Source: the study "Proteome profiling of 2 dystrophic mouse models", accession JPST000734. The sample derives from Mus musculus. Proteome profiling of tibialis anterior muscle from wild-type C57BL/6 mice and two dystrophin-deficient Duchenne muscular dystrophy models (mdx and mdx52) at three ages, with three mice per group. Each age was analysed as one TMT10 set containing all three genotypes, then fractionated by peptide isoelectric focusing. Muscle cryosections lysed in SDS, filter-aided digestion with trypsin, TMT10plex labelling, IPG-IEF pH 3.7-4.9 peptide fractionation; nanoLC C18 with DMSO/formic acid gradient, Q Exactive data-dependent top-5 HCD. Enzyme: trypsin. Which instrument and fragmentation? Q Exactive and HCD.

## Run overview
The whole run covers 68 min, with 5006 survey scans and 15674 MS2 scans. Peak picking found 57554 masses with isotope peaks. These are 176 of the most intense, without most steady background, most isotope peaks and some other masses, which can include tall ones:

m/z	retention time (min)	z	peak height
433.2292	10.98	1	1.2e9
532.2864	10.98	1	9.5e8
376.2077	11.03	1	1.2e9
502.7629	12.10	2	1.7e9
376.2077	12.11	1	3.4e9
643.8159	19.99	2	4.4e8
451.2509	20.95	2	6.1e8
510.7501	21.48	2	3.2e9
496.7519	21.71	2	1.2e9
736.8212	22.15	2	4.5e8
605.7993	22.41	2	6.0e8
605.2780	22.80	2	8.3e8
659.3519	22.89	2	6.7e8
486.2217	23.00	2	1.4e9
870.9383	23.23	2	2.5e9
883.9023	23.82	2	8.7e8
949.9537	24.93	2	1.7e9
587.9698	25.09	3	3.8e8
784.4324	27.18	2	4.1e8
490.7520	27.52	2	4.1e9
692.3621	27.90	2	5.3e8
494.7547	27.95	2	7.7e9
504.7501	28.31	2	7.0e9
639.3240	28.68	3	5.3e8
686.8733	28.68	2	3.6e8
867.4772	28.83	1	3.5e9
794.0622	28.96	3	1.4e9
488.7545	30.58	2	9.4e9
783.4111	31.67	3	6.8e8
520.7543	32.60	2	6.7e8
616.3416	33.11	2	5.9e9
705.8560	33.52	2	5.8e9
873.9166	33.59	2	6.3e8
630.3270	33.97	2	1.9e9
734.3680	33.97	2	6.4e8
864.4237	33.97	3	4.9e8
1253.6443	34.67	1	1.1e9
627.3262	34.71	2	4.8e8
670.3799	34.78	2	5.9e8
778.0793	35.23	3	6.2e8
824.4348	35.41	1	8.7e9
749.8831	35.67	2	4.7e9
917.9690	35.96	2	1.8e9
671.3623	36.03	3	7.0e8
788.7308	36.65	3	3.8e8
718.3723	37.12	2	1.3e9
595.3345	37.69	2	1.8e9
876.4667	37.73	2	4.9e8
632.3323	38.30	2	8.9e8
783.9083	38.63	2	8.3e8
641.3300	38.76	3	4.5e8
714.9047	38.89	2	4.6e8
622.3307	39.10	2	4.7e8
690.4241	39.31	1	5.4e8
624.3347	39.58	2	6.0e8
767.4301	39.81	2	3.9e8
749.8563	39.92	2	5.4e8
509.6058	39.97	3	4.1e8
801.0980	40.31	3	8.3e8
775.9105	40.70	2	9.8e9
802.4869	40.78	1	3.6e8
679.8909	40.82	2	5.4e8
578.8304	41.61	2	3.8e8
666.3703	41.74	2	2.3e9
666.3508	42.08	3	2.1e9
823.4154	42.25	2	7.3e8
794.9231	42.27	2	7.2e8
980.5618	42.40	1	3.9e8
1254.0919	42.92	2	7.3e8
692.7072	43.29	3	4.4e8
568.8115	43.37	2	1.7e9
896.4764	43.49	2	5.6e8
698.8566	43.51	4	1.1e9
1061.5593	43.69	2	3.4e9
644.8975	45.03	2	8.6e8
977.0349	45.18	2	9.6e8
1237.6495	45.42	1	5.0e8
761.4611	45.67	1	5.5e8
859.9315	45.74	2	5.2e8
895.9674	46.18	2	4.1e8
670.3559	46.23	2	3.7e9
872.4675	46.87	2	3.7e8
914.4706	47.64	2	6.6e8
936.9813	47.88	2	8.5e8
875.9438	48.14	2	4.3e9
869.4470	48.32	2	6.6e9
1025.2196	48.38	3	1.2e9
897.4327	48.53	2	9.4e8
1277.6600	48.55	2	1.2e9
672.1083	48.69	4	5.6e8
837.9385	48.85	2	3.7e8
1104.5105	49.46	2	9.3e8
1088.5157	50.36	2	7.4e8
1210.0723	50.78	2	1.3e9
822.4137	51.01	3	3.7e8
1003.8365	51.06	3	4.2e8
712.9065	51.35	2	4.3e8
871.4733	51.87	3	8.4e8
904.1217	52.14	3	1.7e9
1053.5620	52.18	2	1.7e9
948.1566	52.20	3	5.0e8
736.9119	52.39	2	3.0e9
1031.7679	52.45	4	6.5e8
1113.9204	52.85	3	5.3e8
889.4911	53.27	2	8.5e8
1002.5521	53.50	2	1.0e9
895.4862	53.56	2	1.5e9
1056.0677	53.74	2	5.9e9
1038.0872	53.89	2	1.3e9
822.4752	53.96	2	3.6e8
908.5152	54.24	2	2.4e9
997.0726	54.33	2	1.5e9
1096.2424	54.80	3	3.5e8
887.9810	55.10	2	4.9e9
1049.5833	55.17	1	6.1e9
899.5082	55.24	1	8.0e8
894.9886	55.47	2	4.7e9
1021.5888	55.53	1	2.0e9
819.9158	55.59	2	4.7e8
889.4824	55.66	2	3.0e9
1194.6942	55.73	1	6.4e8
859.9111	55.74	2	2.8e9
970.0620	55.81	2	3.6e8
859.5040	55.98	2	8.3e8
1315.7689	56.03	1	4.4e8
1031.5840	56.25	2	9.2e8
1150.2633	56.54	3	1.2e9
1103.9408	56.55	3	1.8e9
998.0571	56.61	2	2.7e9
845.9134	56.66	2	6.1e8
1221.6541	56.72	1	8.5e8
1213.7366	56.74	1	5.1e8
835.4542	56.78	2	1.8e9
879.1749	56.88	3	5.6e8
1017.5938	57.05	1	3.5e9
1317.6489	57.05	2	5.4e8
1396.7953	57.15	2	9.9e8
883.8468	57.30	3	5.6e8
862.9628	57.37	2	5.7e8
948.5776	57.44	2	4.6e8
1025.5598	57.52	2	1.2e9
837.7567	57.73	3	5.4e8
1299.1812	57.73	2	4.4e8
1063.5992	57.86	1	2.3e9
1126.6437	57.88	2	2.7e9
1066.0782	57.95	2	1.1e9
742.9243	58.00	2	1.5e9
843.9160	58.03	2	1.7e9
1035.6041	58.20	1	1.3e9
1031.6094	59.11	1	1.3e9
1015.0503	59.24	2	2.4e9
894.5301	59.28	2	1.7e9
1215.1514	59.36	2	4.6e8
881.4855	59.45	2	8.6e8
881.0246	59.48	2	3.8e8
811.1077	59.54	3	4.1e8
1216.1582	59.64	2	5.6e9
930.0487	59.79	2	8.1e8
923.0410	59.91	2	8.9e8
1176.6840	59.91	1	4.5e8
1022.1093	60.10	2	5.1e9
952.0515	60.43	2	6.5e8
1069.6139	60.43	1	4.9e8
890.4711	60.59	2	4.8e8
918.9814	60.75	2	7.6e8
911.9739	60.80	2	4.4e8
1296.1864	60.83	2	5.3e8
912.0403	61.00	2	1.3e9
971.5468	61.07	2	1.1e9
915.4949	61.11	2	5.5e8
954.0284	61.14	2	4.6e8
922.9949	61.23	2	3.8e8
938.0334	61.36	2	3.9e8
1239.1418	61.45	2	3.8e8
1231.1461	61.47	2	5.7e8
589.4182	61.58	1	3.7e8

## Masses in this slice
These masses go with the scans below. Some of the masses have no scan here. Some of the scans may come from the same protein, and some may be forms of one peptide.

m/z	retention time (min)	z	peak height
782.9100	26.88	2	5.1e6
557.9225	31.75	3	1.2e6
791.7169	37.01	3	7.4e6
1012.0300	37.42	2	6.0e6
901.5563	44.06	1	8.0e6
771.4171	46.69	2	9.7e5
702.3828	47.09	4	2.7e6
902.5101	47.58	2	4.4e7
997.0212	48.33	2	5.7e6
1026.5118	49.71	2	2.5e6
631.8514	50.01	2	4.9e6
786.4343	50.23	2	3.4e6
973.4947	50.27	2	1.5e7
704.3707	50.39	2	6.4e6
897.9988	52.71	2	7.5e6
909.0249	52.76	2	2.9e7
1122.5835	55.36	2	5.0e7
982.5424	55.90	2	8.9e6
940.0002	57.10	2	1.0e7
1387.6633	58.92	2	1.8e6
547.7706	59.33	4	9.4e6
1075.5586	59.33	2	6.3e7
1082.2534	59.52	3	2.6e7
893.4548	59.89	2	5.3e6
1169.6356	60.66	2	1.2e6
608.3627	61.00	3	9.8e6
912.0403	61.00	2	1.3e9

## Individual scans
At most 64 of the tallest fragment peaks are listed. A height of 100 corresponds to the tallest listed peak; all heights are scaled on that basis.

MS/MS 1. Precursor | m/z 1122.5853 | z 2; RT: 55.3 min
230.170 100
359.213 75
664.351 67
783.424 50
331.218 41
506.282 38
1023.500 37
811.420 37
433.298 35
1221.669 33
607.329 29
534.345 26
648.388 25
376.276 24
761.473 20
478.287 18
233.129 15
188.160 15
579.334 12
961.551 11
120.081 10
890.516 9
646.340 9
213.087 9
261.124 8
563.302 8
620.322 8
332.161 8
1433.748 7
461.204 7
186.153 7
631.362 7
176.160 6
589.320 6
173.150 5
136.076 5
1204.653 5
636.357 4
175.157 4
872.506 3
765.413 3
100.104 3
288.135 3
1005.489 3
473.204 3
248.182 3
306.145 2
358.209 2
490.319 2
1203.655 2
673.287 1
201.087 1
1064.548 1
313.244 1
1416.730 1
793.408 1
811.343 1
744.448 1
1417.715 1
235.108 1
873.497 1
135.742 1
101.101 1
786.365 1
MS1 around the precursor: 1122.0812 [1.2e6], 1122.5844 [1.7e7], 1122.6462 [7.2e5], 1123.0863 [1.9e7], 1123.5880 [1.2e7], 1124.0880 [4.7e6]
Interpreted peaks: 376.276 [y1], 433.298 [y2], 534.345 [y3], 648.388 [y4], 761.473 [y5], 890.516 [y6], 961.551 [y7], 1221.669 [y9], 1433.748 [y11], 359.213 [b1], 506.282 [b2], 607.329 [b3], 664.351 [b4], 811.420 [b5], 1023.500 [b7], 631.362 [y4-NH3], 744.448 [y5-NH3], 872.506 [y6-H2O], 873.497 [y6-NH3], 1203.655 [y9-H2O], 1204.653 [y9-NH3], 1416.730 [y11-NH3], 589.320 [b3-H2O], 646.340 [b4-H2O], 793.408 [b5-H2O], 1005.489 [b7-H2O], 331.218 [a1], 478.287 [a2], 579.334 [a3], 636.357 [a4], 783.424 [a5], 201.087 [internal AE], 213.087 [internal PD], 233.129 [internal PY-CO], 235.108 [internal YA], 261.124 [internal PY], 288.135 [internal FTG-H2O], 306.145 [internal FTG], 332.161 [internal PYA], 461.204 [internal PYAE], 473.204 [internal PDPY], 673.287 [internal PDPYAE], 120.081 [imm F], 136.076 [imm Y], 230.170 [cleaved tag]
Assignment: (+229.16)-EFTGFPDPYAELNTGK(+229.16)
ID confidence: 99%
From: Dysferlin (Dysf, Q9ESD7)

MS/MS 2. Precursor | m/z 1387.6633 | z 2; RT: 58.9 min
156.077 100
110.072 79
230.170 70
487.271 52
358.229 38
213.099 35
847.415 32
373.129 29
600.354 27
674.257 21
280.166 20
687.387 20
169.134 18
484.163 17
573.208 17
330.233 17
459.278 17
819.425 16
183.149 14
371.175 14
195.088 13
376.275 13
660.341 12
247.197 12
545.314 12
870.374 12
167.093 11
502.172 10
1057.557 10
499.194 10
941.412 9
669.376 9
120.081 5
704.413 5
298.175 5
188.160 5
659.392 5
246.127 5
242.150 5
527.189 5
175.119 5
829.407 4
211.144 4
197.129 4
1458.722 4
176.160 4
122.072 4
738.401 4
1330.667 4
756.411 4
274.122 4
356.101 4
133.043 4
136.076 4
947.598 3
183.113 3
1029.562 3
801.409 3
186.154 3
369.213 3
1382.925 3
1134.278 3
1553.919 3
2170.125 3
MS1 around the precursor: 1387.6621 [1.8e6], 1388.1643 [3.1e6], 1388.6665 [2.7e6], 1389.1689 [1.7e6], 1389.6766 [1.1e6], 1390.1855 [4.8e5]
Interpreted peaks: 156.077 [y1], 213.099 [y2], 373.129 [y3], 502.172 [y4], 573.208 [y5], 674.257 [y6], 870.374 [y8], 941.412 [y9], 358.229 [b1], 487.271 [b2], 600.354 [b3], 687.387 [b4], 847.415 [b5], 1057.557 [b7], 1330.667 [b9], 1458.722 [b10], 195.088 [y2-H2O], 484.163 [y4-H2O], 669.376 [b4-H2O], 829.407 [b5-H2O], 330.233 [a1], 459.278 [a2], 659.392 [a4], 819.425 [a5], 1029.562 [a7], 169.134 [internal PV-CO], 183.149 [internal PL-CO], 197.129 [internal PV], 211.144 [internal PL], 242.150 [internal LQ], 246.127 [internal LC(+57.02)-CO], 274.122 [internal LC(+57.02)], 280.166 [internal PVT-H2O], 298.175 [internal PVT], 369.213 [internal APVT], 371.175 [internal C(+57.02)PL], 110.072 [imm H], 120.081 [imm F], 133.043 [imm C(cam)], 230.170 [cleaved tag]
Assignment: (+229.16)-QELSC(+57.02)PLC(+57.02)LQLFDAPVTAEC(+57.02)GH
ID confidence: 99%
From: Tripartite motif-containing protein 72 (Trim72, Q1XH17)

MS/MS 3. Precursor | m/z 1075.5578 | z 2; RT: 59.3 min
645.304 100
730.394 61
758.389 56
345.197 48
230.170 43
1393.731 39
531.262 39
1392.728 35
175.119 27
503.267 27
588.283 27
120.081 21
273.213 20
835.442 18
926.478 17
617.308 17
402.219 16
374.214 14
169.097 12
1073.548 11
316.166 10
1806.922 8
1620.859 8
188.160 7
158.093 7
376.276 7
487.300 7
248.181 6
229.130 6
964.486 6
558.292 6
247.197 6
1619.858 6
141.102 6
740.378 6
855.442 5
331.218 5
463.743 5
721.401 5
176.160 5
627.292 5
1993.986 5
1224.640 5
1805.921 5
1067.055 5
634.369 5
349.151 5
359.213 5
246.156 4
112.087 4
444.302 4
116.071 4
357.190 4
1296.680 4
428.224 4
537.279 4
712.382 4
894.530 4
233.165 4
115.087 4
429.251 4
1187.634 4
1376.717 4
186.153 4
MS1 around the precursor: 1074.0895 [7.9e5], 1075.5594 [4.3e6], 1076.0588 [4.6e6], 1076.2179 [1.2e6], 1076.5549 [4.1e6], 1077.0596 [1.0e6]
Interpreted peaks: 175.119 [y1], 246.156 [y2], 374.214 [y4], 487.300 [y5], 634.369 [y6], 721.401 [y7], 835.442 [y8], 964.486 [y9], 1224.640 [y11], 1392.728 [y13], 1619.858 [y16], 1805.921 [y18], 345.197 [b1], 402.219 [b2], 531.262 [b3], 588.283 [b4], 645.304 [b5], 758.389 [b6], 855.442 [b7], 926.478 [b8], 1073.548 [b9], 158.093 [y1-NH3], 229.130 [y2-NH3], 357.190 [y4-NH3], 627.292 [b5-H2O], 740.378 [b6-H2O], 503.267 [a3], 617.308 [a5], 730.394 [a6], 1067.055 [p-NH3++], 141.102 [internal PA-CO], 169.097 [internal PA], 316.166 [internal PAF], 349.151 [internal NSF], 429.251 [internal LPAF], 558.292 [internal PAFLE], 112.087 [imm R-NH3], 120.081 [imm F], 230.170 [cleaved tag], 1393.731 [y13 iso1], 1620.859 [y16 iso1], 1806.922 [y18 iso1]
Assignment: (+229.16)-DGEGGLPAFLENSFIGAAR
ID confidence: 99%
From: U8 snoRNA-decapping enzyme (Nudt16, Q6P3D0)

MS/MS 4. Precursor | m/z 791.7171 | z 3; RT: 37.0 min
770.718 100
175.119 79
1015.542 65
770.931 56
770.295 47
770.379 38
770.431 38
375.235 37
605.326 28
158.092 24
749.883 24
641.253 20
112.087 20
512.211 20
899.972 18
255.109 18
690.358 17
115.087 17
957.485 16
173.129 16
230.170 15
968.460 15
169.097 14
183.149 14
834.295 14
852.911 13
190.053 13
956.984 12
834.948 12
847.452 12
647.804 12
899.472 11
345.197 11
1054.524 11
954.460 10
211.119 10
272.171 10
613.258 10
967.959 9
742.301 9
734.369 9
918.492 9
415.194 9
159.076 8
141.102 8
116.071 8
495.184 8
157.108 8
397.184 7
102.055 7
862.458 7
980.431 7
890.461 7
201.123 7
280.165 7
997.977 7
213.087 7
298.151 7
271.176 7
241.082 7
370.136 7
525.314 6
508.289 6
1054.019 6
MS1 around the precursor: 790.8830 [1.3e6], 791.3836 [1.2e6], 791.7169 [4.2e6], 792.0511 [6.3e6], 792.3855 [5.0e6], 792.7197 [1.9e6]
Interpreted peaks: 175.119 [y1], 375.235 [y3], 605.326 [y5], 734.369 [y6], 847.452 [y7], 918.492 [y8], 1015.542 [y9], 770.431 [y14++], 834.948 [y15++], 899.472 [y16++], 956.984 [y17++], 690.358 [y18+++], 190.053 [b1], 834.295 [b6], 157.108 [y1-H2O], 158.092 [y1-NH3], 271.176 [y2-NH3], 890.461 [y16-H2O++], 241.082 [b2-CH4SO], 397.184 [b3-CH4SO], 512.211 [b4-CH4SO], 641.253 [b5-CH4SO], 770.295 [b6-CH4SO], 980.431 [b8-CH4SO], 770.379 [p-CH4SO+++], 525.314 [internal PLSAR], 102.055 [imm E], 112.087 [imm R-NH3], 770.718 [p-CH4SO+++ iso1], 770.931 [y14++ iso1], 899.972 [y16++ iso1], 957.485 [y17++ iso1]
Assignment: (+42.01)-M(+15.99)DRDEEPLSARPALETESLR
ID confidence: 99%
From: Selenoprotein S (Selenos, Q9BCZ4)

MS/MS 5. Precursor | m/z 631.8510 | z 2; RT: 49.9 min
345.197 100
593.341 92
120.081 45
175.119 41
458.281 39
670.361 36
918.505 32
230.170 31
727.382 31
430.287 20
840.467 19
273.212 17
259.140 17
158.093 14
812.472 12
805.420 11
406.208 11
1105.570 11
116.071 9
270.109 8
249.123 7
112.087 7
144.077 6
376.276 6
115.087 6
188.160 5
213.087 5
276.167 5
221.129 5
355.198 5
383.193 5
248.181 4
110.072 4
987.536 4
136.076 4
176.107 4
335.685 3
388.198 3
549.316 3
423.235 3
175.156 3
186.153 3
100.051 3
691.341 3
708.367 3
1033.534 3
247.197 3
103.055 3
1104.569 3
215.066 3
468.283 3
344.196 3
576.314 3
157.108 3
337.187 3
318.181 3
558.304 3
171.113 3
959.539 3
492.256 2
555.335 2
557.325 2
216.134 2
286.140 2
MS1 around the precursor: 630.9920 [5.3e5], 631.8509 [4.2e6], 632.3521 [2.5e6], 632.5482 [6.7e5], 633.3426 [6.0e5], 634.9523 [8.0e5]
Interpreted peaks: 175.119 [y1], 276.167 [y2], 423.235 [y3], 593.341 [y5], 708.367 [y6], 805.420 [y7], 918.505 [y8], 345.197 [b1], 458.281 [b2], 555.335 [b3], 670.361 [b4], 727.382 [b5], 840.467 [b6], 987.536 [b7], 157.108 [y1-H2O], 158.093 [y1-NH3], 259.140 [y2-NH3], 406.208 [y3-NH3], 576.314 [y5-NH3], 691.341 [y6-NH3], 430.287 [a2], 812.472 [a6], 959.539 [a7], 171.113 [internal GL], 213.087 [internal PD], 221.129 [internal FT-CO], 249.123 [internal FT], 270.109 [internal PDG], 286.140 [internal DGL], 318.181 [internal GLF], 383.193 [internal LPDG], 112.087 [imm R-NH3], 120.081 [imm F], 230.170 [cleaved tag]
Assignment: (+229.16)-DLPDGLFTR
ID confidence: 99%
From: Arf-GAP with Rho-GAP domain, ANK repeat and PH domain-containing protein 1 (Arap1, Q4LDD4)

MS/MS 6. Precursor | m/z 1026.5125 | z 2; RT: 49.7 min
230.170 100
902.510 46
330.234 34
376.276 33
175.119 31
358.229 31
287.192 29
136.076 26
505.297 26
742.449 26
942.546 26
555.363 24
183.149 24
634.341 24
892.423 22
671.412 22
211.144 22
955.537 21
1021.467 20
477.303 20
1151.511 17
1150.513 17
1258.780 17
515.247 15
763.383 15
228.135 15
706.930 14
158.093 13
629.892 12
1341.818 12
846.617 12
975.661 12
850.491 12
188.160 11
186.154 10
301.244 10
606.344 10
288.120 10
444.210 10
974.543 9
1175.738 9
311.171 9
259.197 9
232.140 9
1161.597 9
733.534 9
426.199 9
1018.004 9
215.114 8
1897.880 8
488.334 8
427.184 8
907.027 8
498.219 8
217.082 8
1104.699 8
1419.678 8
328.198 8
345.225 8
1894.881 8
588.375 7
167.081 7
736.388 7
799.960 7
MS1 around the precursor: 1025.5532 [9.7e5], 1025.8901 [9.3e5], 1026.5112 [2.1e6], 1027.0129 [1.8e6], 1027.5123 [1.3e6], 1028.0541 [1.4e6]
Interpreted peaks: 175.119 [y1], 232.140 [y2], 345.225 [y3], 555.363 [y5], 902.510 [y8], 287.192 [b1], 358.229 [b2], 505.297 [b3], 634.341 [b4], 763.383 [b5], 892.423 [b6], 1021.467 [b7], 1150.513 [b8], 158.093 [y1-NH3], 215.114 [y2-NH3], 328.198 [y3-NH3], 259.197 [a1], 330.234 [a2], 477.303 [a3], 606.344 [a4], 1018.004 [p-NH3++], 183.149 [internal PI-CO], 211.144 [internal PI], 136.076 [imm Y], 230.170 [cleaved tag], 1151.511 [b8 iso1]
Assignment: (+229.16)-GAFEEEEEPSYPILGR
ID confidence: 99%
From: Supervillin (Svil, Q8K4L3)

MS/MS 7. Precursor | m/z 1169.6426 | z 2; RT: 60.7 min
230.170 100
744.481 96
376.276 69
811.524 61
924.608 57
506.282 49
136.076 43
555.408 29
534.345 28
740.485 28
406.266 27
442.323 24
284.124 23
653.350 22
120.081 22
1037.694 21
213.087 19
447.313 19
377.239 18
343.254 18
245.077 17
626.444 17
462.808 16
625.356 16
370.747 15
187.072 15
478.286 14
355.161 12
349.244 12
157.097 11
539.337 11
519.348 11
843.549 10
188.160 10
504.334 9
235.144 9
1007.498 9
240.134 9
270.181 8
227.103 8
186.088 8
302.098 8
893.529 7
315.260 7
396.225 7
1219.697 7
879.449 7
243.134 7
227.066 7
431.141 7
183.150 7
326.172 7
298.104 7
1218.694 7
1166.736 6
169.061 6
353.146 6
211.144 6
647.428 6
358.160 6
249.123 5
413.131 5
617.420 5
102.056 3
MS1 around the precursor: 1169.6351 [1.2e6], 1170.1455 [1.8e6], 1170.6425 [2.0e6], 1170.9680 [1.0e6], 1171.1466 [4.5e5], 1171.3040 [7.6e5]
Interpreted peaks: 376.276 [y1], 504.334 [y2], 617.420 [y3], 893.529 [y5], 1218.694 [y8], 377.239 [b1], 506.282 [b2], 653.350 [b3], 879.449 [b5], 1007.498 [b6], 349.244 [a1], 478.286 [a2], 625.356 [a3], 326.172 [internal PLD], 355.161 [internal PEQ], 358.160 [internal LDE], 102.056 [imm E], 120.081 [imm F], 230.170 [cleaved tag], 1219.697 [y8 iso1]
Assignment: (+229.16)-FEFPEQLPLDEFLQK(+229.16)
ID confidence: 99%
From: Ubiquitin carboxyl-terminal hydrolase 7 (Usp7, Q6A4J8)

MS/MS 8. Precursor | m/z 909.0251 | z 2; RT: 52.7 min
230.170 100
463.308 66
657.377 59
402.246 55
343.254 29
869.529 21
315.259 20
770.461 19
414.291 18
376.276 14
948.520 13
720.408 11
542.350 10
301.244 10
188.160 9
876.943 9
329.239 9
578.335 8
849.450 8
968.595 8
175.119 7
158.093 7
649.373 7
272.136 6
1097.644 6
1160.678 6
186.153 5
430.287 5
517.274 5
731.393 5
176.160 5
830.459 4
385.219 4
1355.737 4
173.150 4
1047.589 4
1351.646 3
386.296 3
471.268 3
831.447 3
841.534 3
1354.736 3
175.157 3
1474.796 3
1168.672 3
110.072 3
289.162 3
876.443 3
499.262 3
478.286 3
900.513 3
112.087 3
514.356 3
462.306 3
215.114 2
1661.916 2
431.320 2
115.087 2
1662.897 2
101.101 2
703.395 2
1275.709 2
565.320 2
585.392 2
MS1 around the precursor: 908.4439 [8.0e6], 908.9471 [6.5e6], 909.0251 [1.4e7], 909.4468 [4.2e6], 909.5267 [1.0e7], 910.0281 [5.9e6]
Interpreted peaks: 376.276 [y1], 463.308 [y2], 578.335 [y3], 649.373 [y4], 720.408 [y5], 849.450 [y6], 948.520 [y7], 1047.589 [y8], 1160.678 [y9], 1275.709 [y10], 1474.796 [y12], 343.254 [b1], 414.291 [b2], 542.350 [b3], 657.377 [b4], 770.461 [b5], 869.529 [b6], 968.595 [b7], 1097.644 [b8], 1168.672 [b9], 1354.736 [b11], 831.447 [y6-H2O], 315.259 [a1], 386.296 [a2], 514.356 [a3], 841.534 [a6], 900.513 [p-NH3++], 230.170 [cleaved tag], 1355.737 [b11 iso1]
Assignment: (+229.16)-LAQDLVVEAADSK(+229.16)
ID confidence: 99%
From: Dystonin (Dst, Q91ZU6)

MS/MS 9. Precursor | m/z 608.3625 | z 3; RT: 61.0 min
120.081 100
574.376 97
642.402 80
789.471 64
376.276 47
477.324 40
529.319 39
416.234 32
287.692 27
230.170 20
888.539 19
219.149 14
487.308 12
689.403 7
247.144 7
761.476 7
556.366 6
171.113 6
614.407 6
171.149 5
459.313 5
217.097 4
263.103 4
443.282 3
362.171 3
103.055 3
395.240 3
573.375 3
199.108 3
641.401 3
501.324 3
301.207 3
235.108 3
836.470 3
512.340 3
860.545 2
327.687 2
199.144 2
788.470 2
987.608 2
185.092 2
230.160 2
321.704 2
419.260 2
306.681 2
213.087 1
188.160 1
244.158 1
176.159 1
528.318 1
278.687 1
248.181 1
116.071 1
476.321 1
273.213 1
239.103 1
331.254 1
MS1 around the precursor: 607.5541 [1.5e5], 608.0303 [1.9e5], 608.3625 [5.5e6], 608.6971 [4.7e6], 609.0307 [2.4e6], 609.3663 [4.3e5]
Interpreted peaks: 376.276 [y1], 477.324 [y2], 574.376 [y3], 287.692 [y3++], 689.403 [y4], 836.470 [y5], 301.207 [b1], 416.234 [b2], 529.319 [b3], 642.402 [b4], 789.471 [b5], 888.539 [b6], 987.608 [b7], 459.313 [y2-H2O], 230.160 [y2-H2O++], 556.366 [y3-H2O], 278.687 [y3-H2O++], 273.213 [a1], 501.324 [a3], 614.407 [a4], 761.476 [a5], 860.545 [a6], 171.113 [internal PT-CO], 171.149 [internal VV-CO], 185.092 [internal DP-CO], 199.108 [internal PT], 199.144 [internal VV], 213.087 [internal DP], 219.149 [internal FV-CO], 235.108 [internal FD-CO], 247.144 [internal FV], 263.103 [internal FD], 362.171 [internal VFD], 120.081 [imm F], 230.170 [cleaved tag]
Assignment: (+229.16)-ADLIFVVFDPTK(+229.16)
ID confidence: 99%
From: Sarcalumenin (Srl, Q7TQ48)

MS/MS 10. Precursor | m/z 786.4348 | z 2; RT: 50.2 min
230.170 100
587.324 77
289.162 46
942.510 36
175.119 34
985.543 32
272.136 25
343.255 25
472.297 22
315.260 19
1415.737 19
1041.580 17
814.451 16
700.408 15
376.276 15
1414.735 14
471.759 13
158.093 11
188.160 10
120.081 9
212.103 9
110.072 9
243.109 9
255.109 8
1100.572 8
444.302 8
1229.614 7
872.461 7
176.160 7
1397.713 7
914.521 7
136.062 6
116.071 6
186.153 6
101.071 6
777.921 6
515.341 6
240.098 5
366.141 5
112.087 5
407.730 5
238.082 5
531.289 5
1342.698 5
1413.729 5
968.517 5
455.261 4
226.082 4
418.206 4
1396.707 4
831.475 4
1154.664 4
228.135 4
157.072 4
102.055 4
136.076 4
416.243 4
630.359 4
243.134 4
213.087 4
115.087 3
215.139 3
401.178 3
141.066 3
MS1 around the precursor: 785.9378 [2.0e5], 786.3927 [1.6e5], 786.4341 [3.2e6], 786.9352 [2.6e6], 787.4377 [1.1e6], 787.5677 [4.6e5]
Interpreted peaks: 175.119 [y1], 289.162 [y2], 418.206 [y3], 531.289 [y4], 630.359 [y5], 872.461 [y7], 985.543 [y8], 1100.572 [y9], 1229.614 [y10], 343.255 [b1], 472.297 [b2], 587.324 [b3], 700.408 [b4], 814.451 [b5], 942.510 [b6], 1041.580 [b7], 1154.664 [b8], 158.093 [y1-NH3], 272.136 [y2-NH3], 401.178 [y3-NH3], 968.517 [y8-NH3], 315.260 [a1], 444.302 [a2], 914.521 [a6], 777.921 [p-NH3++], 215.139 [internal IE-CO], 228.135 [internal LN], 243.109 [internal NQ], 243.134 [internal IE], 455.261 [internal LNQV], 101.071 [imm Q], 102.055 [imm E], 112.087 [imm R-NH3], 230.170 [cleaved tag]
Assignment: (+229.16)-LEDLNQVIENR
ID confidence: 99%
From: Sarcalumenin (Srl, Q7TQ48)

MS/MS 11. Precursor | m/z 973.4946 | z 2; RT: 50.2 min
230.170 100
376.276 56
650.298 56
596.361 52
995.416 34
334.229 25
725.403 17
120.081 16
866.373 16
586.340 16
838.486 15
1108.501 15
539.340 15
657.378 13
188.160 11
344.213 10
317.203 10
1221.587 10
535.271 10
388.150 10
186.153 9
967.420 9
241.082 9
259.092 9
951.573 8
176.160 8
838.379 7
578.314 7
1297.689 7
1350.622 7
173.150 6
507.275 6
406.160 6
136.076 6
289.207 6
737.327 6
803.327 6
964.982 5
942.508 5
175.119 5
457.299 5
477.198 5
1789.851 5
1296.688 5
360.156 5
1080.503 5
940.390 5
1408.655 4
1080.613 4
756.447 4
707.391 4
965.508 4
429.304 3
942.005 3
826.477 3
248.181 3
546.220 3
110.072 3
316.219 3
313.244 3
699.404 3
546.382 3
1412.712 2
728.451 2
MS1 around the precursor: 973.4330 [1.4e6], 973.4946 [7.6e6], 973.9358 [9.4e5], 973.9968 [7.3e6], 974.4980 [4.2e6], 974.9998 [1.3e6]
Interpreted peaks: 376.276 [y1], 539.340 [y2], 596.361 [y3], 725.403 [y4], 838.486 [y5], 951.573 [y6], 1080.613 [y7], 1296.688 [y9], 317.203 [b1], 535.271 [b2], 650.298 [b3], 737.327 [b4], 866.373 [b5], 995.416 [b6], 1108.501 [b7], 1221.587 [b8], 1350.622 [b9], 707.391 [y4-H2O], 289.207 [a1], 507.275 [a2], 838.379 [a5], 967.420 [a6], 1080.503 [a7], 964.982 [p-NH3++], 241.082 [internal EE-H2O], 259.092 [internal EE], 136.076 [imm Y], 230.170 [cleaved tag], 1297.689 [y9 iso1]
Assignment: (+229.16)-SW(+31.99)DSEEILEGYK(+229.16)
ID confidence: 90%
From: Asparagine--tRNA ligase, cytoplasmic (Nars1, Q8BP47)

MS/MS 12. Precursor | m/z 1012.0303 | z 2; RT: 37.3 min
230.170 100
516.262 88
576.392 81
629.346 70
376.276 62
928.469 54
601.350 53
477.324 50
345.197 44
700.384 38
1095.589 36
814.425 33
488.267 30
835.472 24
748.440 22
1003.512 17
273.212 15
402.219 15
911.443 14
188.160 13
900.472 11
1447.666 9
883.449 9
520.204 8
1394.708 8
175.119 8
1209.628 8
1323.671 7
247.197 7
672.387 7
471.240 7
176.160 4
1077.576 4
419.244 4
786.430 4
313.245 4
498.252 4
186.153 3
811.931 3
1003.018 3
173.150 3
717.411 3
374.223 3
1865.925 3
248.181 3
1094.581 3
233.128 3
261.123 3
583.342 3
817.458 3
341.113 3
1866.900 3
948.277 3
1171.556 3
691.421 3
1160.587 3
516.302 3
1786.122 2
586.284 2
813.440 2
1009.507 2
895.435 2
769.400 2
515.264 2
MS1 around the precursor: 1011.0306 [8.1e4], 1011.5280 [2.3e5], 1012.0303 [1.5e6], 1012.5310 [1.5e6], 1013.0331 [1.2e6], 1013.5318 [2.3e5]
Interpreted peaks: 376.276 [y1], 477.324 [y2], 576.392 [y3], 691.421 [y4], 748.440 [y5], 835.472 [y6], 1095.589 [y8], 1209.628 [y9], 1323.671 [y10], 1394.708 [y11], 345.197 [b1], 402.219 [b2], 516.262 [b3], 629.346 [b4], 700.384 [b5], 814.425 [b6], 928.469 [b7], 1447.666 [b12], 817.458 [y6-H2O], 1077.576 [y8-H2O], 498.252 [b3-H2O], 911.443 [b7-NH3], 1171.556 [b9-NH3], 374.223 [a2], 488.267 [a3], 601.350 [a4], 672.387 [a5], 786.430 [a6], 900.472 [a7], 1003.018 [p-H2O++], 1003.512 [p-NH3++], 233.128 [internal PY-CO], 261.123 [internal PY], 520.204 [internal PYSGD], 230.170 [cleaved tag]
Assignment: (+229.16)-DGNLANNPYSGDVTK(+229.16)
ID confidence: 99%
From: Ubiquitin-associated protein 2 (Ubap2, Q91VX2)

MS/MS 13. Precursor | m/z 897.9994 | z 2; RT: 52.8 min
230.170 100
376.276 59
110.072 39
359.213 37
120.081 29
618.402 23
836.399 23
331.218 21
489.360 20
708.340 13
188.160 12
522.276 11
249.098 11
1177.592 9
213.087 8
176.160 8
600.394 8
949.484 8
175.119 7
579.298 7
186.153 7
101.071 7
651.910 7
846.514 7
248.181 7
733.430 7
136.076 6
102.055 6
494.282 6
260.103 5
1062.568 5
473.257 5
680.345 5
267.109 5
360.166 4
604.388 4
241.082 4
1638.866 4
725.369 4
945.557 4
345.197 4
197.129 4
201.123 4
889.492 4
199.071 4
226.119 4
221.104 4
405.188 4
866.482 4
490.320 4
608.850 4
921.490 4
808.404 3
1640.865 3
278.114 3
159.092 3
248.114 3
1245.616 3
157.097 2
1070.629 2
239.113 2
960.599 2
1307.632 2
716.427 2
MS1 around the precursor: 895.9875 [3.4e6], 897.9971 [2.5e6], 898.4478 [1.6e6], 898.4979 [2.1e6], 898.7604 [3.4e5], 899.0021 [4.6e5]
Interpreted peaks: 376.276 [y1], 489.360 [y2], 618.402 [y3], 733.430 [y4], 846.514 [y5], 608.850 [y8++], 359.213 [b1], 522.276 [b2], 579.298 [b3], 708.340 [b4], 836.399 [b5], 949.484 [b6], 1062.568 [b7], 1177.592 [b8], 600.394 [y3-H2O], 1070.629 [y7-NH3], 331.218 [a1], 494.282 [a2], 680.345 [a4], 808.404 [a5], 921.490 [a6], 889.492 [p-NH3++], 101.071 [imm Q], 102.055 [imm E], 136.076 [imm Y], 230.170 [cleaved tag]
Assignment: (+229.16)-EYGEQILDEIK(+229.16)
ID confidence: 99%
From: Serine/threonine-protein kinase Nek3 (Nek3, Q9R0A5)

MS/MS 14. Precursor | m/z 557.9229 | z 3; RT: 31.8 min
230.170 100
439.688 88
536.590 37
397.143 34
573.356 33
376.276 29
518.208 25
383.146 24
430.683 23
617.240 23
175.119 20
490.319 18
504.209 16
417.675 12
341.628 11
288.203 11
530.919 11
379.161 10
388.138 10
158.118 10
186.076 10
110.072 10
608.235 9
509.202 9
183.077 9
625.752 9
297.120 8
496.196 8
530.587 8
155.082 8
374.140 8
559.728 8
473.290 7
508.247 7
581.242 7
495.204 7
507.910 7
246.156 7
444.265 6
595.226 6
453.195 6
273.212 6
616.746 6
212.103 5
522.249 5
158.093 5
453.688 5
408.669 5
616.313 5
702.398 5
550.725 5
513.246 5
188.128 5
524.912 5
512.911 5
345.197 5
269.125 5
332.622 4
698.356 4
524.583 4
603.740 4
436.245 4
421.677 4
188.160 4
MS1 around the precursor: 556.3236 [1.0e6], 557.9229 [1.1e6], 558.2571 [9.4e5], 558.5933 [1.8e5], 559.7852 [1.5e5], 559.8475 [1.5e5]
Interpreted peaks: 376.276 [y1], 490.319 [y2], 383.146 [b1], 518.208 [b6++], 473.290 [y2-NH3], 573.356 [y3-CH4SO], 509.202 [b6-H2O++], 536.590 [p-CH4SO+++], 110.072 [imm H], 230.170 [cleaved tag]
Assignment: (+229.16)-DEDRHDM(+15.99)NK(+229.16) + a potassium ion in place of a proton (+37.956 Da) (site open)
ID confidence: 35%
From: U5 small nuclear ribonucleoprotein 200 kDa helicase (Snrnp200, Q6P4T2), if the peptide is right

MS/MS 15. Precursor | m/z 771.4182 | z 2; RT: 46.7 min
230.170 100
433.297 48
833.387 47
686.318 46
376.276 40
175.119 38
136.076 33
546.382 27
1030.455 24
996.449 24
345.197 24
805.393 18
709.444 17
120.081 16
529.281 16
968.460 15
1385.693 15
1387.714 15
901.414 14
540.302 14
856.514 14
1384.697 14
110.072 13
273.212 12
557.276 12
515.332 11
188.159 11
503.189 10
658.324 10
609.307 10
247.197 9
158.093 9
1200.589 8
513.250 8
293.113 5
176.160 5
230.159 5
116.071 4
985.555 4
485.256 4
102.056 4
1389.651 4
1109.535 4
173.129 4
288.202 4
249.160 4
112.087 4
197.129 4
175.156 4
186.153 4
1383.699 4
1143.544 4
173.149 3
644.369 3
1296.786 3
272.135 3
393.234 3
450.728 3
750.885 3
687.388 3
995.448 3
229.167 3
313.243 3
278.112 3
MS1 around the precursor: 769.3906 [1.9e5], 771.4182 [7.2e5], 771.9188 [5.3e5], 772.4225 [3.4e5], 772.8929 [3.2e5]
Interpreted peaks: 376.276 [y1], 433.297 [y2], 546.382 [y3], 709.444 [y4], 856.514 [y5], 985.555 [y6], 345.197 [b1], 557.276 [b3], 686.318 [b4], 833.387 [b5], 996.449 [b6], 1109.535 [b7], 529.281 [a3], 658.324 [a4], 805.393 [a5], 968.460 [a6], 102.056 [imm E], 120.081 [imm F], 136.076 [imm Y], 230.170 [cleaved tag]
Assignment: (+229.16)-DE(-18.01)TEFYLGK(+229.16)
ID confidence: 50%
Runners-up: (+229.16)-DET(-18.01)EFYLGK(+229.16) (confidence 35%)
From: Large ribosomal subunit protein eL33 (Rpl35a, O55142)

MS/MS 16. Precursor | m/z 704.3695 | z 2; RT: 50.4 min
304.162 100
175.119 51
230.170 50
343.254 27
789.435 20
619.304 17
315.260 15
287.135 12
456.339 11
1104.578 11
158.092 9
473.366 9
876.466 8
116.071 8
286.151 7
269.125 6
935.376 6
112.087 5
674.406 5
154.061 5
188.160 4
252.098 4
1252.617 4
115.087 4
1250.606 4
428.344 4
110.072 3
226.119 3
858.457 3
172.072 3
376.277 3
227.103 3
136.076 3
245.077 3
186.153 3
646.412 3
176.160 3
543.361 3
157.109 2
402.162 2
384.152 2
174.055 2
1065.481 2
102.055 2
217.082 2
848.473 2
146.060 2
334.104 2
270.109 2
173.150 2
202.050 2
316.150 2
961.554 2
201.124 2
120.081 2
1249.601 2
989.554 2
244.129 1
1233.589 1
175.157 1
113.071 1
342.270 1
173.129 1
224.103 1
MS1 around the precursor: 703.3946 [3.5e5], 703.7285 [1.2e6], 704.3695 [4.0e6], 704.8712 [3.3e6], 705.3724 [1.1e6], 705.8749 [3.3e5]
Interpreted peaks: 175.119 [y1], 304.162 [y2], 619.304 [y5], 1065.481 [y8], 343.254 [b1], 456.339 [b2], 674.406 [b3], 789.435 [b4], 876.466 [b5], 989.554 [b6], 1104.578 [b7], 157.109 [y1-H2O], 158.092 [y1-NH3], 286.151 [y2-H2O], 287.135 [y2-NH3], 402.162 [y3-NH3], 935.376 [y7-NH3], 858.457 [b5-H2O], 315.260 [a1], 428.344 [a2], 646.412 [a3], 848.473 [a5], 961.554 [a6], 173.129 [internal SL-CO], 201.124 [internal SL], 217.082 [internal DE-CO], 245.077 [internal DE], 316.150 [internal DSL], 334.104 [internal W(+31.99)D], 102.055 [imm E], 112.087 [imm R-NH3], 230.170 [cleaved tag]
Assignment: (+229.16)-LIW(+31.99)DSLDER
ID confidence: 90%
From: Dystonin (Dst, Q91ZU6)

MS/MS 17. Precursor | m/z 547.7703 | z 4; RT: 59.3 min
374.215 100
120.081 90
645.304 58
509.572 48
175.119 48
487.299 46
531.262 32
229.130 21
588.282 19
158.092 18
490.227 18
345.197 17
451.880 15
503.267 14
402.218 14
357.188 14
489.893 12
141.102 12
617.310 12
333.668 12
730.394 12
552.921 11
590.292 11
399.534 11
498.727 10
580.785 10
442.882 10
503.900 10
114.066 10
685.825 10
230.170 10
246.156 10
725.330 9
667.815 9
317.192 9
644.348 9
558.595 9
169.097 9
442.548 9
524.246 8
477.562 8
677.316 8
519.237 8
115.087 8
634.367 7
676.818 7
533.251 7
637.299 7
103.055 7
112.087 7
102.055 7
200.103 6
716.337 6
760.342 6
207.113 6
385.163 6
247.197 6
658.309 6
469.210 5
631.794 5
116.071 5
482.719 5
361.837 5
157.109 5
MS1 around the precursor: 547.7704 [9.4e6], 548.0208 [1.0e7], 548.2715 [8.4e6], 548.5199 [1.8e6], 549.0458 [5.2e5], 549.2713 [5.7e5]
Relative to scan 3, this peptide measures about 37.95 Da heavier. The peaks in common include scan 3's b3, b4, b5, y1, y2, y4, y5 and y6.
Interpreted peaks: 175.119 [y1], 246.156 [y2], 317.192 [y3], 374.215 [y4], 487.299 [y5], 634.367 [y6], 631.794 [y11++], 345.197 [b1], 402.218 [b2], 531.262 [b3], 588.282 [b4], 645.304 [b5], 157.109 [y1-H2O], 158.092 [y1-NH3], 229.130 [y2-NH3], 357.188 [y4-NH3], 658.309 [y12-H2O++], 503.267 [a3], 617.310 [a5], 141.102 [internal PA-CO], 169.097 [internal PA], 200.103 [internal GAA], 102.055 [imm E], 112.087 [imm R-NH3], 120.081 [imm F], 230.170 [cleaved tag]
Assignment: (+229.16)-DGEGGLPAFLENSFIGAAR and a calcium ion in place of two protons (+37.947 Da), position not fixed by the fragments
ID confidence: 90%
From: U8 snoRNA-decapping enzyme (Nudt16, Q6P3D0)

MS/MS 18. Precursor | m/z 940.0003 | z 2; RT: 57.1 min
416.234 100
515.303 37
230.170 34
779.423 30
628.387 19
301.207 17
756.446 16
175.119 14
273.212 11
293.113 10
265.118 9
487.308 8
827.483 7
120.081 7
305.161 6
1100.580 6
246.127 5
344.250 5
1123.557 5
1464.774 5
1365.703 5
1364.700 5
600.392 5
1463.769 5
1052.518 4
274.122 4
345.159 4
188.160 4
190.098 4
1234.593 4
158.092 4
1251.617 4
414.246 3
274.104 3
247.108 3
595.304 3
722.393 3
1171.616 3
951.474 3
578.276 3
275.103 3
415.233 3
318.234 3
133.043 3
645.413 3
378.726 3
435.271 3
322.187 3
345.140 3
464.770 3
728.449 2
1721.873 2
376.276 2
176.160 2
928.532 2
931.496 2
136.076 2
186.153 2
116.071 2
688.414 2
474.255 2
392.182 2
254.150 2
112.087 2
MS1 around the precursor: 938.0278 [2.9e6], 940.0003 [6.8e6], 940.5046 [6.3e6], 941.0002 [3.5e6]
Interpreted peaks: 175.119 [y1], 322.187 [y2], 435.271 [y3], 595.304 [y4], 779.423 [y6], 951.474 [y8], 1052.518 [y9], 1123.557 [y10], 1251.617 [y11], 1364.700 [y12], 1463.769 [y13], 301.207 [b1], 416.234 [b2], 515.303 [b3], 628.387 [b4], 756.446 [b5], 827.483 [b6], 928.532 [b7], 1100.580 [b9], 1171.616 [b10], 158.092 [y1-NH3], 305.161 [y2-NH3], 578.276 [y4-NH3], 1234.593 [y11-NH3], 273.212 [a1], 487.308 [a3], 600.392 [a4], 728.449 [a5], 931.496 [p-NH3++], 246.127 [internal IC(+57.02)-CO], 274.104 [internal TGD], 274.122 [internal IC(+57.02)], 345.140 [internal ATGD], 345.159 [internal AIC(+57.02)], 112.087 [imm R-NH3], 120.081 [imm F], 133.043 [imm C(cam)], 230.170 [cleaved tag], 1365.703 [y12 iso1], 1464.774 [y13 iso1]
Assignment: (+229.16)-ADVIQATGDAIC(+57.02)IFR
ID confidence: 99%
From: FACT complex subunit SSRP1 (Ssrp1, Q08943)

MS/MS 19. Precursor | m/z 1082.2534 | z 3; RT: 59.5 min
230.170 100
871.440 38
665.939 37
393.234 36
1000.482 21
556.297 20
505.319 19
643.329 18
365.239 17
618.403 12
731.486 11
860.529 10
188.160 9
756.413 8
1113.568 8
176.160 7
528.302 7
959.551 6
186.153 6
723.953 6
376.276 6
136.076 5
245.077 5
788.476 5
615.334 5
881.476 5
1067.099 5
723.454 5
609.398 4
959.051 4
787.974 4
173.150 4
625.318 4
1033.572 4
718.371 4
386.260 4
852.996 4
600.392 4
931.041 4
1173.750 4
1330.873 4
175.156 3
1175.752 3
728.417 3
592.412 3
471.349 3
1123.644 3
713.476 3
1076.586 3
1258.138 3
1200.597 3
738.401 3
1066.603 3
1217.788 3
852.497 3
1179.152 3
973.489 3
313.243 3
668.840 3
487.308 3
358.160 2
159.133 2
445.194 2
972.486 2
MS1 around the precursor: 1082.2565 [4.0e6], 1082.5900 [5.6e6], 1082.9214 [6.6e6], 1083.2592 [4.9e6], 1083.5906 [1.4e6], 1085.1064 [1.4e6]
Interpreted peaks: 505.319 [y2], 618.403 [y3], 731.486 [y4], 860.529 [y5], 1217.788 [y6], 609.398 [y6++], 1330.873 [y7], 665.939 [y7++], 723.454 [y8++], 787.974 [y9++], 852.497 [y10++], 959.051 [y13++], 1066.603 [y15++], 393.234 [b1], 556.297 [b2], 643.329 [b3], 756.413 [b4], 871.440 [b5], 1000.482 [b6], 1113.568 [b7], 1200.597 [b8], 487.308 [y2-H2O], 600.392 [y3-H2O], 713.476 [y4-H2O], 1179.152 [y17-NH3++], 625.318 [b3-H2O], 738.401 [b4-H2O], 365.239 [a1], 528.302 [a2], 615.334 [a3], 728.417 [a4], 972.486 [a6], 1076.586 [p-NH3+++], 245.077 [internal DE], 358.160 [internal LDE], 445.194 [internal SLDE], 471.349 [internal LK(+229.16)], 136.076 [imm Y], 230.170 [cleaved tag], 723.953 [y8++ iso1], 788.476 [y9++ iso1], 852.996 [y10++ iso1], 959.551 [y13++ iso1], 973.489 [a6 iso1], 1067.099 [y15++ iso1]
Assignment: (+229.16)-YYSLDELSQGGVEEDLK(+229.16)ELLK(+229.16)E
ID confidence: 99%
From: Serine/threonine-protein phosphatase CPPED1 (Cpped1, Q8BFS6)

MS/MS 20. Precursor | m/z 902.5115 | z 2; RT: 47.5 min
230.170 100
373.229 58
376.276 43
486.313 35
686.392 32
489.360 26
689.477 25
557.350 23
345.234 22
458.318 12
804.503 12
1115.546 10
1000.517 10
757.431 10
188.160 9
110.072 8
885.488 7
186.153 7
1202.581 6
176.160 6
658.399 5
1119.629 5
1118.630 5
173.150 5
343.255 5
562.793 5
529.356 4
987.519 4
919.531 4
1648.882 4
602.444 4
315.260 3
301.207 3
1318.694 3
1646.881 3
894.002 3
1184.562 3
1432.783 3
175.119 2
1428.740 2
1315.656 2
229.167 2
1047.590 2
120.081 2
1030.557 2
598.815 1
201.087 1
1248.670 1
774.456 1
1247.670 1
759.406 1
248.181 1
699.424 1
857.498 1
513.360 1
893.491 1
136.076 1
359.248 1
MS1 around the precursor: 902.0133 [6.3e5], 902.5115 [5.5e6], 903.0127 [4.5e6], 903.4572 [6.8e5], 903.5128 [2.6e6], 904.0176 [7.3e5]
Interpreted peaks: 376.276 [y1], 489.360 [y2], 602.444 [y3], 689.477 [y4], 804.503 [y5], 919.531 [y6], 1047.590 [y7], 1118.630 [y8], 1247.670 [y9], 373.229 [b1], 486.313 [b2], 557.350 [b3], 686.392 [b4], 757.431 [b5], 885.488 [b6], 1000.517 [b7], 1115.546 [b8], 1202.581 [b9], 1315.656 [b10], 1428.740 [b11], 359.248 [y1-NH3], 1030.557 [y7-NH3], 1184.562 [b9-H2O], 345.234 [a1], 458.318 [a2], 529.356 [a3], 658.399 [a4], 857.498 [a6], 894.002 [p-NH3++], 201.087 [internal AE], 230.170 [cleaved tag], 1119.629 [y8 iso1], 1248.670 [y9 iso1]
Assignment: (+229.16)-E(+14.02)LAEAQDDSILK(+229.16)
ID confidence: 90%
From: ATP synthase F(0) complex subunit e, mitochondrial (Atp5me, Q06185)

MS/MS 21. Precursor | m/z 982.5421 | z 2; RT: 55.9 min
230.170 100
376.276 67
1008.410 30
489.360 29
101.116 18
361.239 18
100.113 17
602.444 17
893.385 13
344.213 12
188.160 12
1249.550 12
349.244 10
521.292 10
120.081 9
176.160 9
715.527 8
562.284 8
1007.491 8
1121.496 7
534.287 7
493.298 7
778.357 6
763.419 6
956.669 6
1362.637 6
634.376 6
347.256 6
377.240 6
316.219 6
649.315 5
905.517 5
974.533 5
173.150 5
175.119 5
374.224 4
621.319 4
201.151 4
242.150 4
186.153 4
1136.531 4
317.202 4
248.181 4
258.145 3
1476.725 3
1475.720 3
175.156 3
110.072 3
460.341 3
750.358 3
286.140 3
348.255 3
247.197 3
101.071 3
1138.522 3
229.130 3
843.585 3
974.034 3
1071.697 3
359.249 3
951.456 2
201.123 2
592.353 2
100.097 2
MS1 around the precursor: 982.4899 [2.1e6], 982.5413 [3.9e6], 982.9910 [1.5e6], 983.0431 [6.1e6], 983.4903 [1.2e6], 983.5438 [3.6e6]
Interpreted peaks: 376.276 [y1], 489.360 [y2], 602.444 [y3], 715.527 [y4], 843.585 [y5], 956.669 [y6], 1071.697 [y7], 344.213 [b1], 562.284 [b2], 649.315 [b3], 778.357 [b4], 893.385 [b5], 1008.410 [b6], 1121.496 [b7], 1249.550 [b8], 1362.637 [b9], 1475.720 [b10], 359.249 [y1-NH3], 316.219 [a1], 534.287 [a2], 621.319 [a3], 750.358 [a4], 974.034 [p-NH3++], 242.150 [internal LQ], 101.071 [imm Q], 230.170 [cleaved tag], 974.533 [p-NH3++ iso1], 1476.725 [b10 iso1]
Assignment: (+229.16)-NW(+31.99)SEDDLQLLIK(+229.16)
ID confidence: 90%
From: DnaJ homolog subfamily C member 2 (Dnajc2, P54103)

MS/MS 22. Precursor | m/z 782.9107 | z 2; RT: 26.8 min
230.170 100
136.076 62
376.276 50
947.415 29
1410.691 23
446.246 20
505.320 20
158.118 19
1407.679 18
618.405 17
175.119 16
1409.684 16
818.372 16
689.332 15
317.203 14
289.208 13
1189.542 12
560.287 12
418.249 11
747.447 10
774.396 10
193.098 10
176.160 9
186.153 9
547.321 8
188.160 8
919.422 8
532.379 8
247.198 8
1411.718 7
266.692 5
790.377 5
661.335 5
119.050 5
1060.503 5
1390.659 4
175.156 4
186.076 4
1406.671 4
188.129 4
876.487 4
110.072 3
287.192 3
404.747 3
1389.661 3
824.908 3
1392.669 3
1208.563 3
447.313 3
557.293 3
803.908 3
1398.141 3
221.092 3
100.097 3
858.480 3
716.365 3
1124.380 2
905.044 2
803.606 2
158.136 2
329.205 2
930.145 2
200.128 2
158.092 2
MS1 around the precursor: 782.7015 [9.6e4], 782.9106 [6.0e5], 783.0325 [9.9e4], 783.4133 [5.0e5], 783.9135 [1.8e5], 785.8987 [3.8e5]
Interpreted peaks: 376.276 [y1], 505.320 [y2], 618.405 [y3], 747.447 [y4], 876.487 [y5], 317.203 [b1], 446.246 [b2], 560.287 [b3], 689.332 [b4], 818.372 [b5], 947.415 [b6], 1060.503 [b7], 1189.542 [b8], 858.480 [y5-H2O], 289.208 [a1], 418.249 [a2], 661.335 [a4], 790.377 [a5], 919.422 [a6], 774.396 [p-NH3++], 230.170 [cleaved tag]
Assignment: (+229.16)-SENEEELEK(+229.16)
ID confidence: 99%
From: Metaxin-1 (Mtx1, P47802)

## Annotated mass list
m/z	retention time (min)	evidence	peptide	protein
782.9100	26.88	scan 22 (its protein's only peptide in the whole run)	(+229.16)-SENEEELEK(+229.16)	Mtx1 (rests on one peptide)
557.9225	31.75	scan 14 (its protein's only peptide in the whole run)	(+229.16)-DEDRHDM(+15.99)NK(+229.16) with a potassium ion in place of a proton (+37.956 Da); the site is not settled (only a guess)	Snrnp200, if the peptide is right (rests on one peptide)
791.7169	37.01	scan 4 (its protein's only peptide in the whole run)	(+42.01)-M(+15.99)DRDEEPLSARPALETESLR	Selenos (rests on one peptide)
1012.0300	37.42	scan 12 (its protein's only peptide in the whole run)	(+229.16)-DGNLANNPYSGDVTK(+229.16)	Ubap2 (rests on one peptide)
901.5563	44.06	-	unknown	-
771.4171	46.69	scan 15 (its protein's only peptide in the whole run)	(+229.16)-DE(-18.01)TEFYLGK(+229.16) (site uncertain)	Rpl35a (rests on one peptide)
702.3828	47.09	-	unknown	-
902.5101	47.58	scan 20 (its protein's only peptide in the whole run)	(+229.16)-E(+14.02)LAEAQDDSILK(+229.16)	Atp5me (rests on one peptide)
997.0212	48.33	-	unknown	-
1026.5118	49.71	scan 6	(+229.16)-GAFEEEEEPSYPILGR	Svil
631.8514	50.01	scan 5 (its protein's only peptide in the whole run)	(+229.16)-DLPDGLFTR	Arap1 (rests on one peptide)
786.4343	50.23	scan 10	(+229.16)-LEDLNQVIENR	Srl
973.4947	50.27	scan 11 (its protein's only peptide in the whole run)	(+229.16)-SW(+31.99)DSEEILEGYK(+229.16)	Nars1 (rests on one peptide)
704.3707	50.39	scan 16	(+229.16)-LIW(+31.99)DSLDER	Dst
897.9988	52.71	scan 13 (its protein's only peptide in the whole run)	(+229.16)-EYGEQILDEIK(+229.16)	Nek3 (rests on one peptide)
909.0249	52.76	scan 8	(+229.16)-LAQDLVVEAADSK(+229.16)	Dst
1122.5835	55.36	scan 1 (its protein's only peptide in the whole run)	(+229.16)-EFTGFPDPYAELNTGK(+229.16)	Dysf (rests on one peptide)
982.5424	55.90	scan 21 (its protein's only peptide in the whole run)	(+229.16)-NW(+31.99)SEDDLQLLIK(+229.16)	Dnajc2 (rests on one peptide)
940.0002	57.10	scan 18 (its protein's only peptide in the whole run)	(+229.16)-ADVIQATGDAIC(+57.02)IFR	Ssrp1 (rests on one peptide)
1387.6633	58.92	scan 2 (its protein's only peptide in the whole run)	(+229.16)-QELSC(+57.02)PLC(+57.02)LQLFDAPVTAEC(+57.02)GH	Trim72 (rests on one peptide)
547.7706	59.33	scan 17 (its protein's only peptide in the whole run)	(+229.16)-DGEGGLPAFLENSFIGAAR with a calcium ion in place of two protons (+37.947 Da); the site is not settled	Nudt16 (rests on one peptide)
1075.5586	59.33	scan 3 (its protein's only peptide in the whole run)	(+229.16)-DGEGGLPAFLENSFIGAAR	Nudt16 (rests on one peptide)
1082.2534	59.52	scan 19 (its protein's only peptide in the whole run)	(+229.16)-YYSLDELSQGGVEEDLK(+229.16)ELLK(+229.16)E	Cpped1 (rests on one peptide)
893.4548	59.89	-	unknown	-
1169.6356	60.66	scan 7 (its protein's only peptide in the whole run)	(+229.16)-FEFPEQLPLDEFLQK(+229.16)	Usp7 (rests on one peptide)
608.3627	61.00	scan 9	(+229.16)-ADLIFVVFDPTK(+229.16)	Srl
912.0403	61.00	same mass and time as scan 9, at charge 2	(+229.16)-ADLIFVVFDPTK(+229.16)	Srl

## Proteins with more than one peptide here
- Scans 8 and 16: 2 peptides of Dystonin (Dst, Q91ZU6). These scans cover residues 5055-5067 and 6178-6186 of its 7393 residues.
- Scans 9 and 10: 2 peptides of Sarcalumenin (Srl, Q7TQ48). These scans cover residues 217-228 and 314-324 of its 472 residues.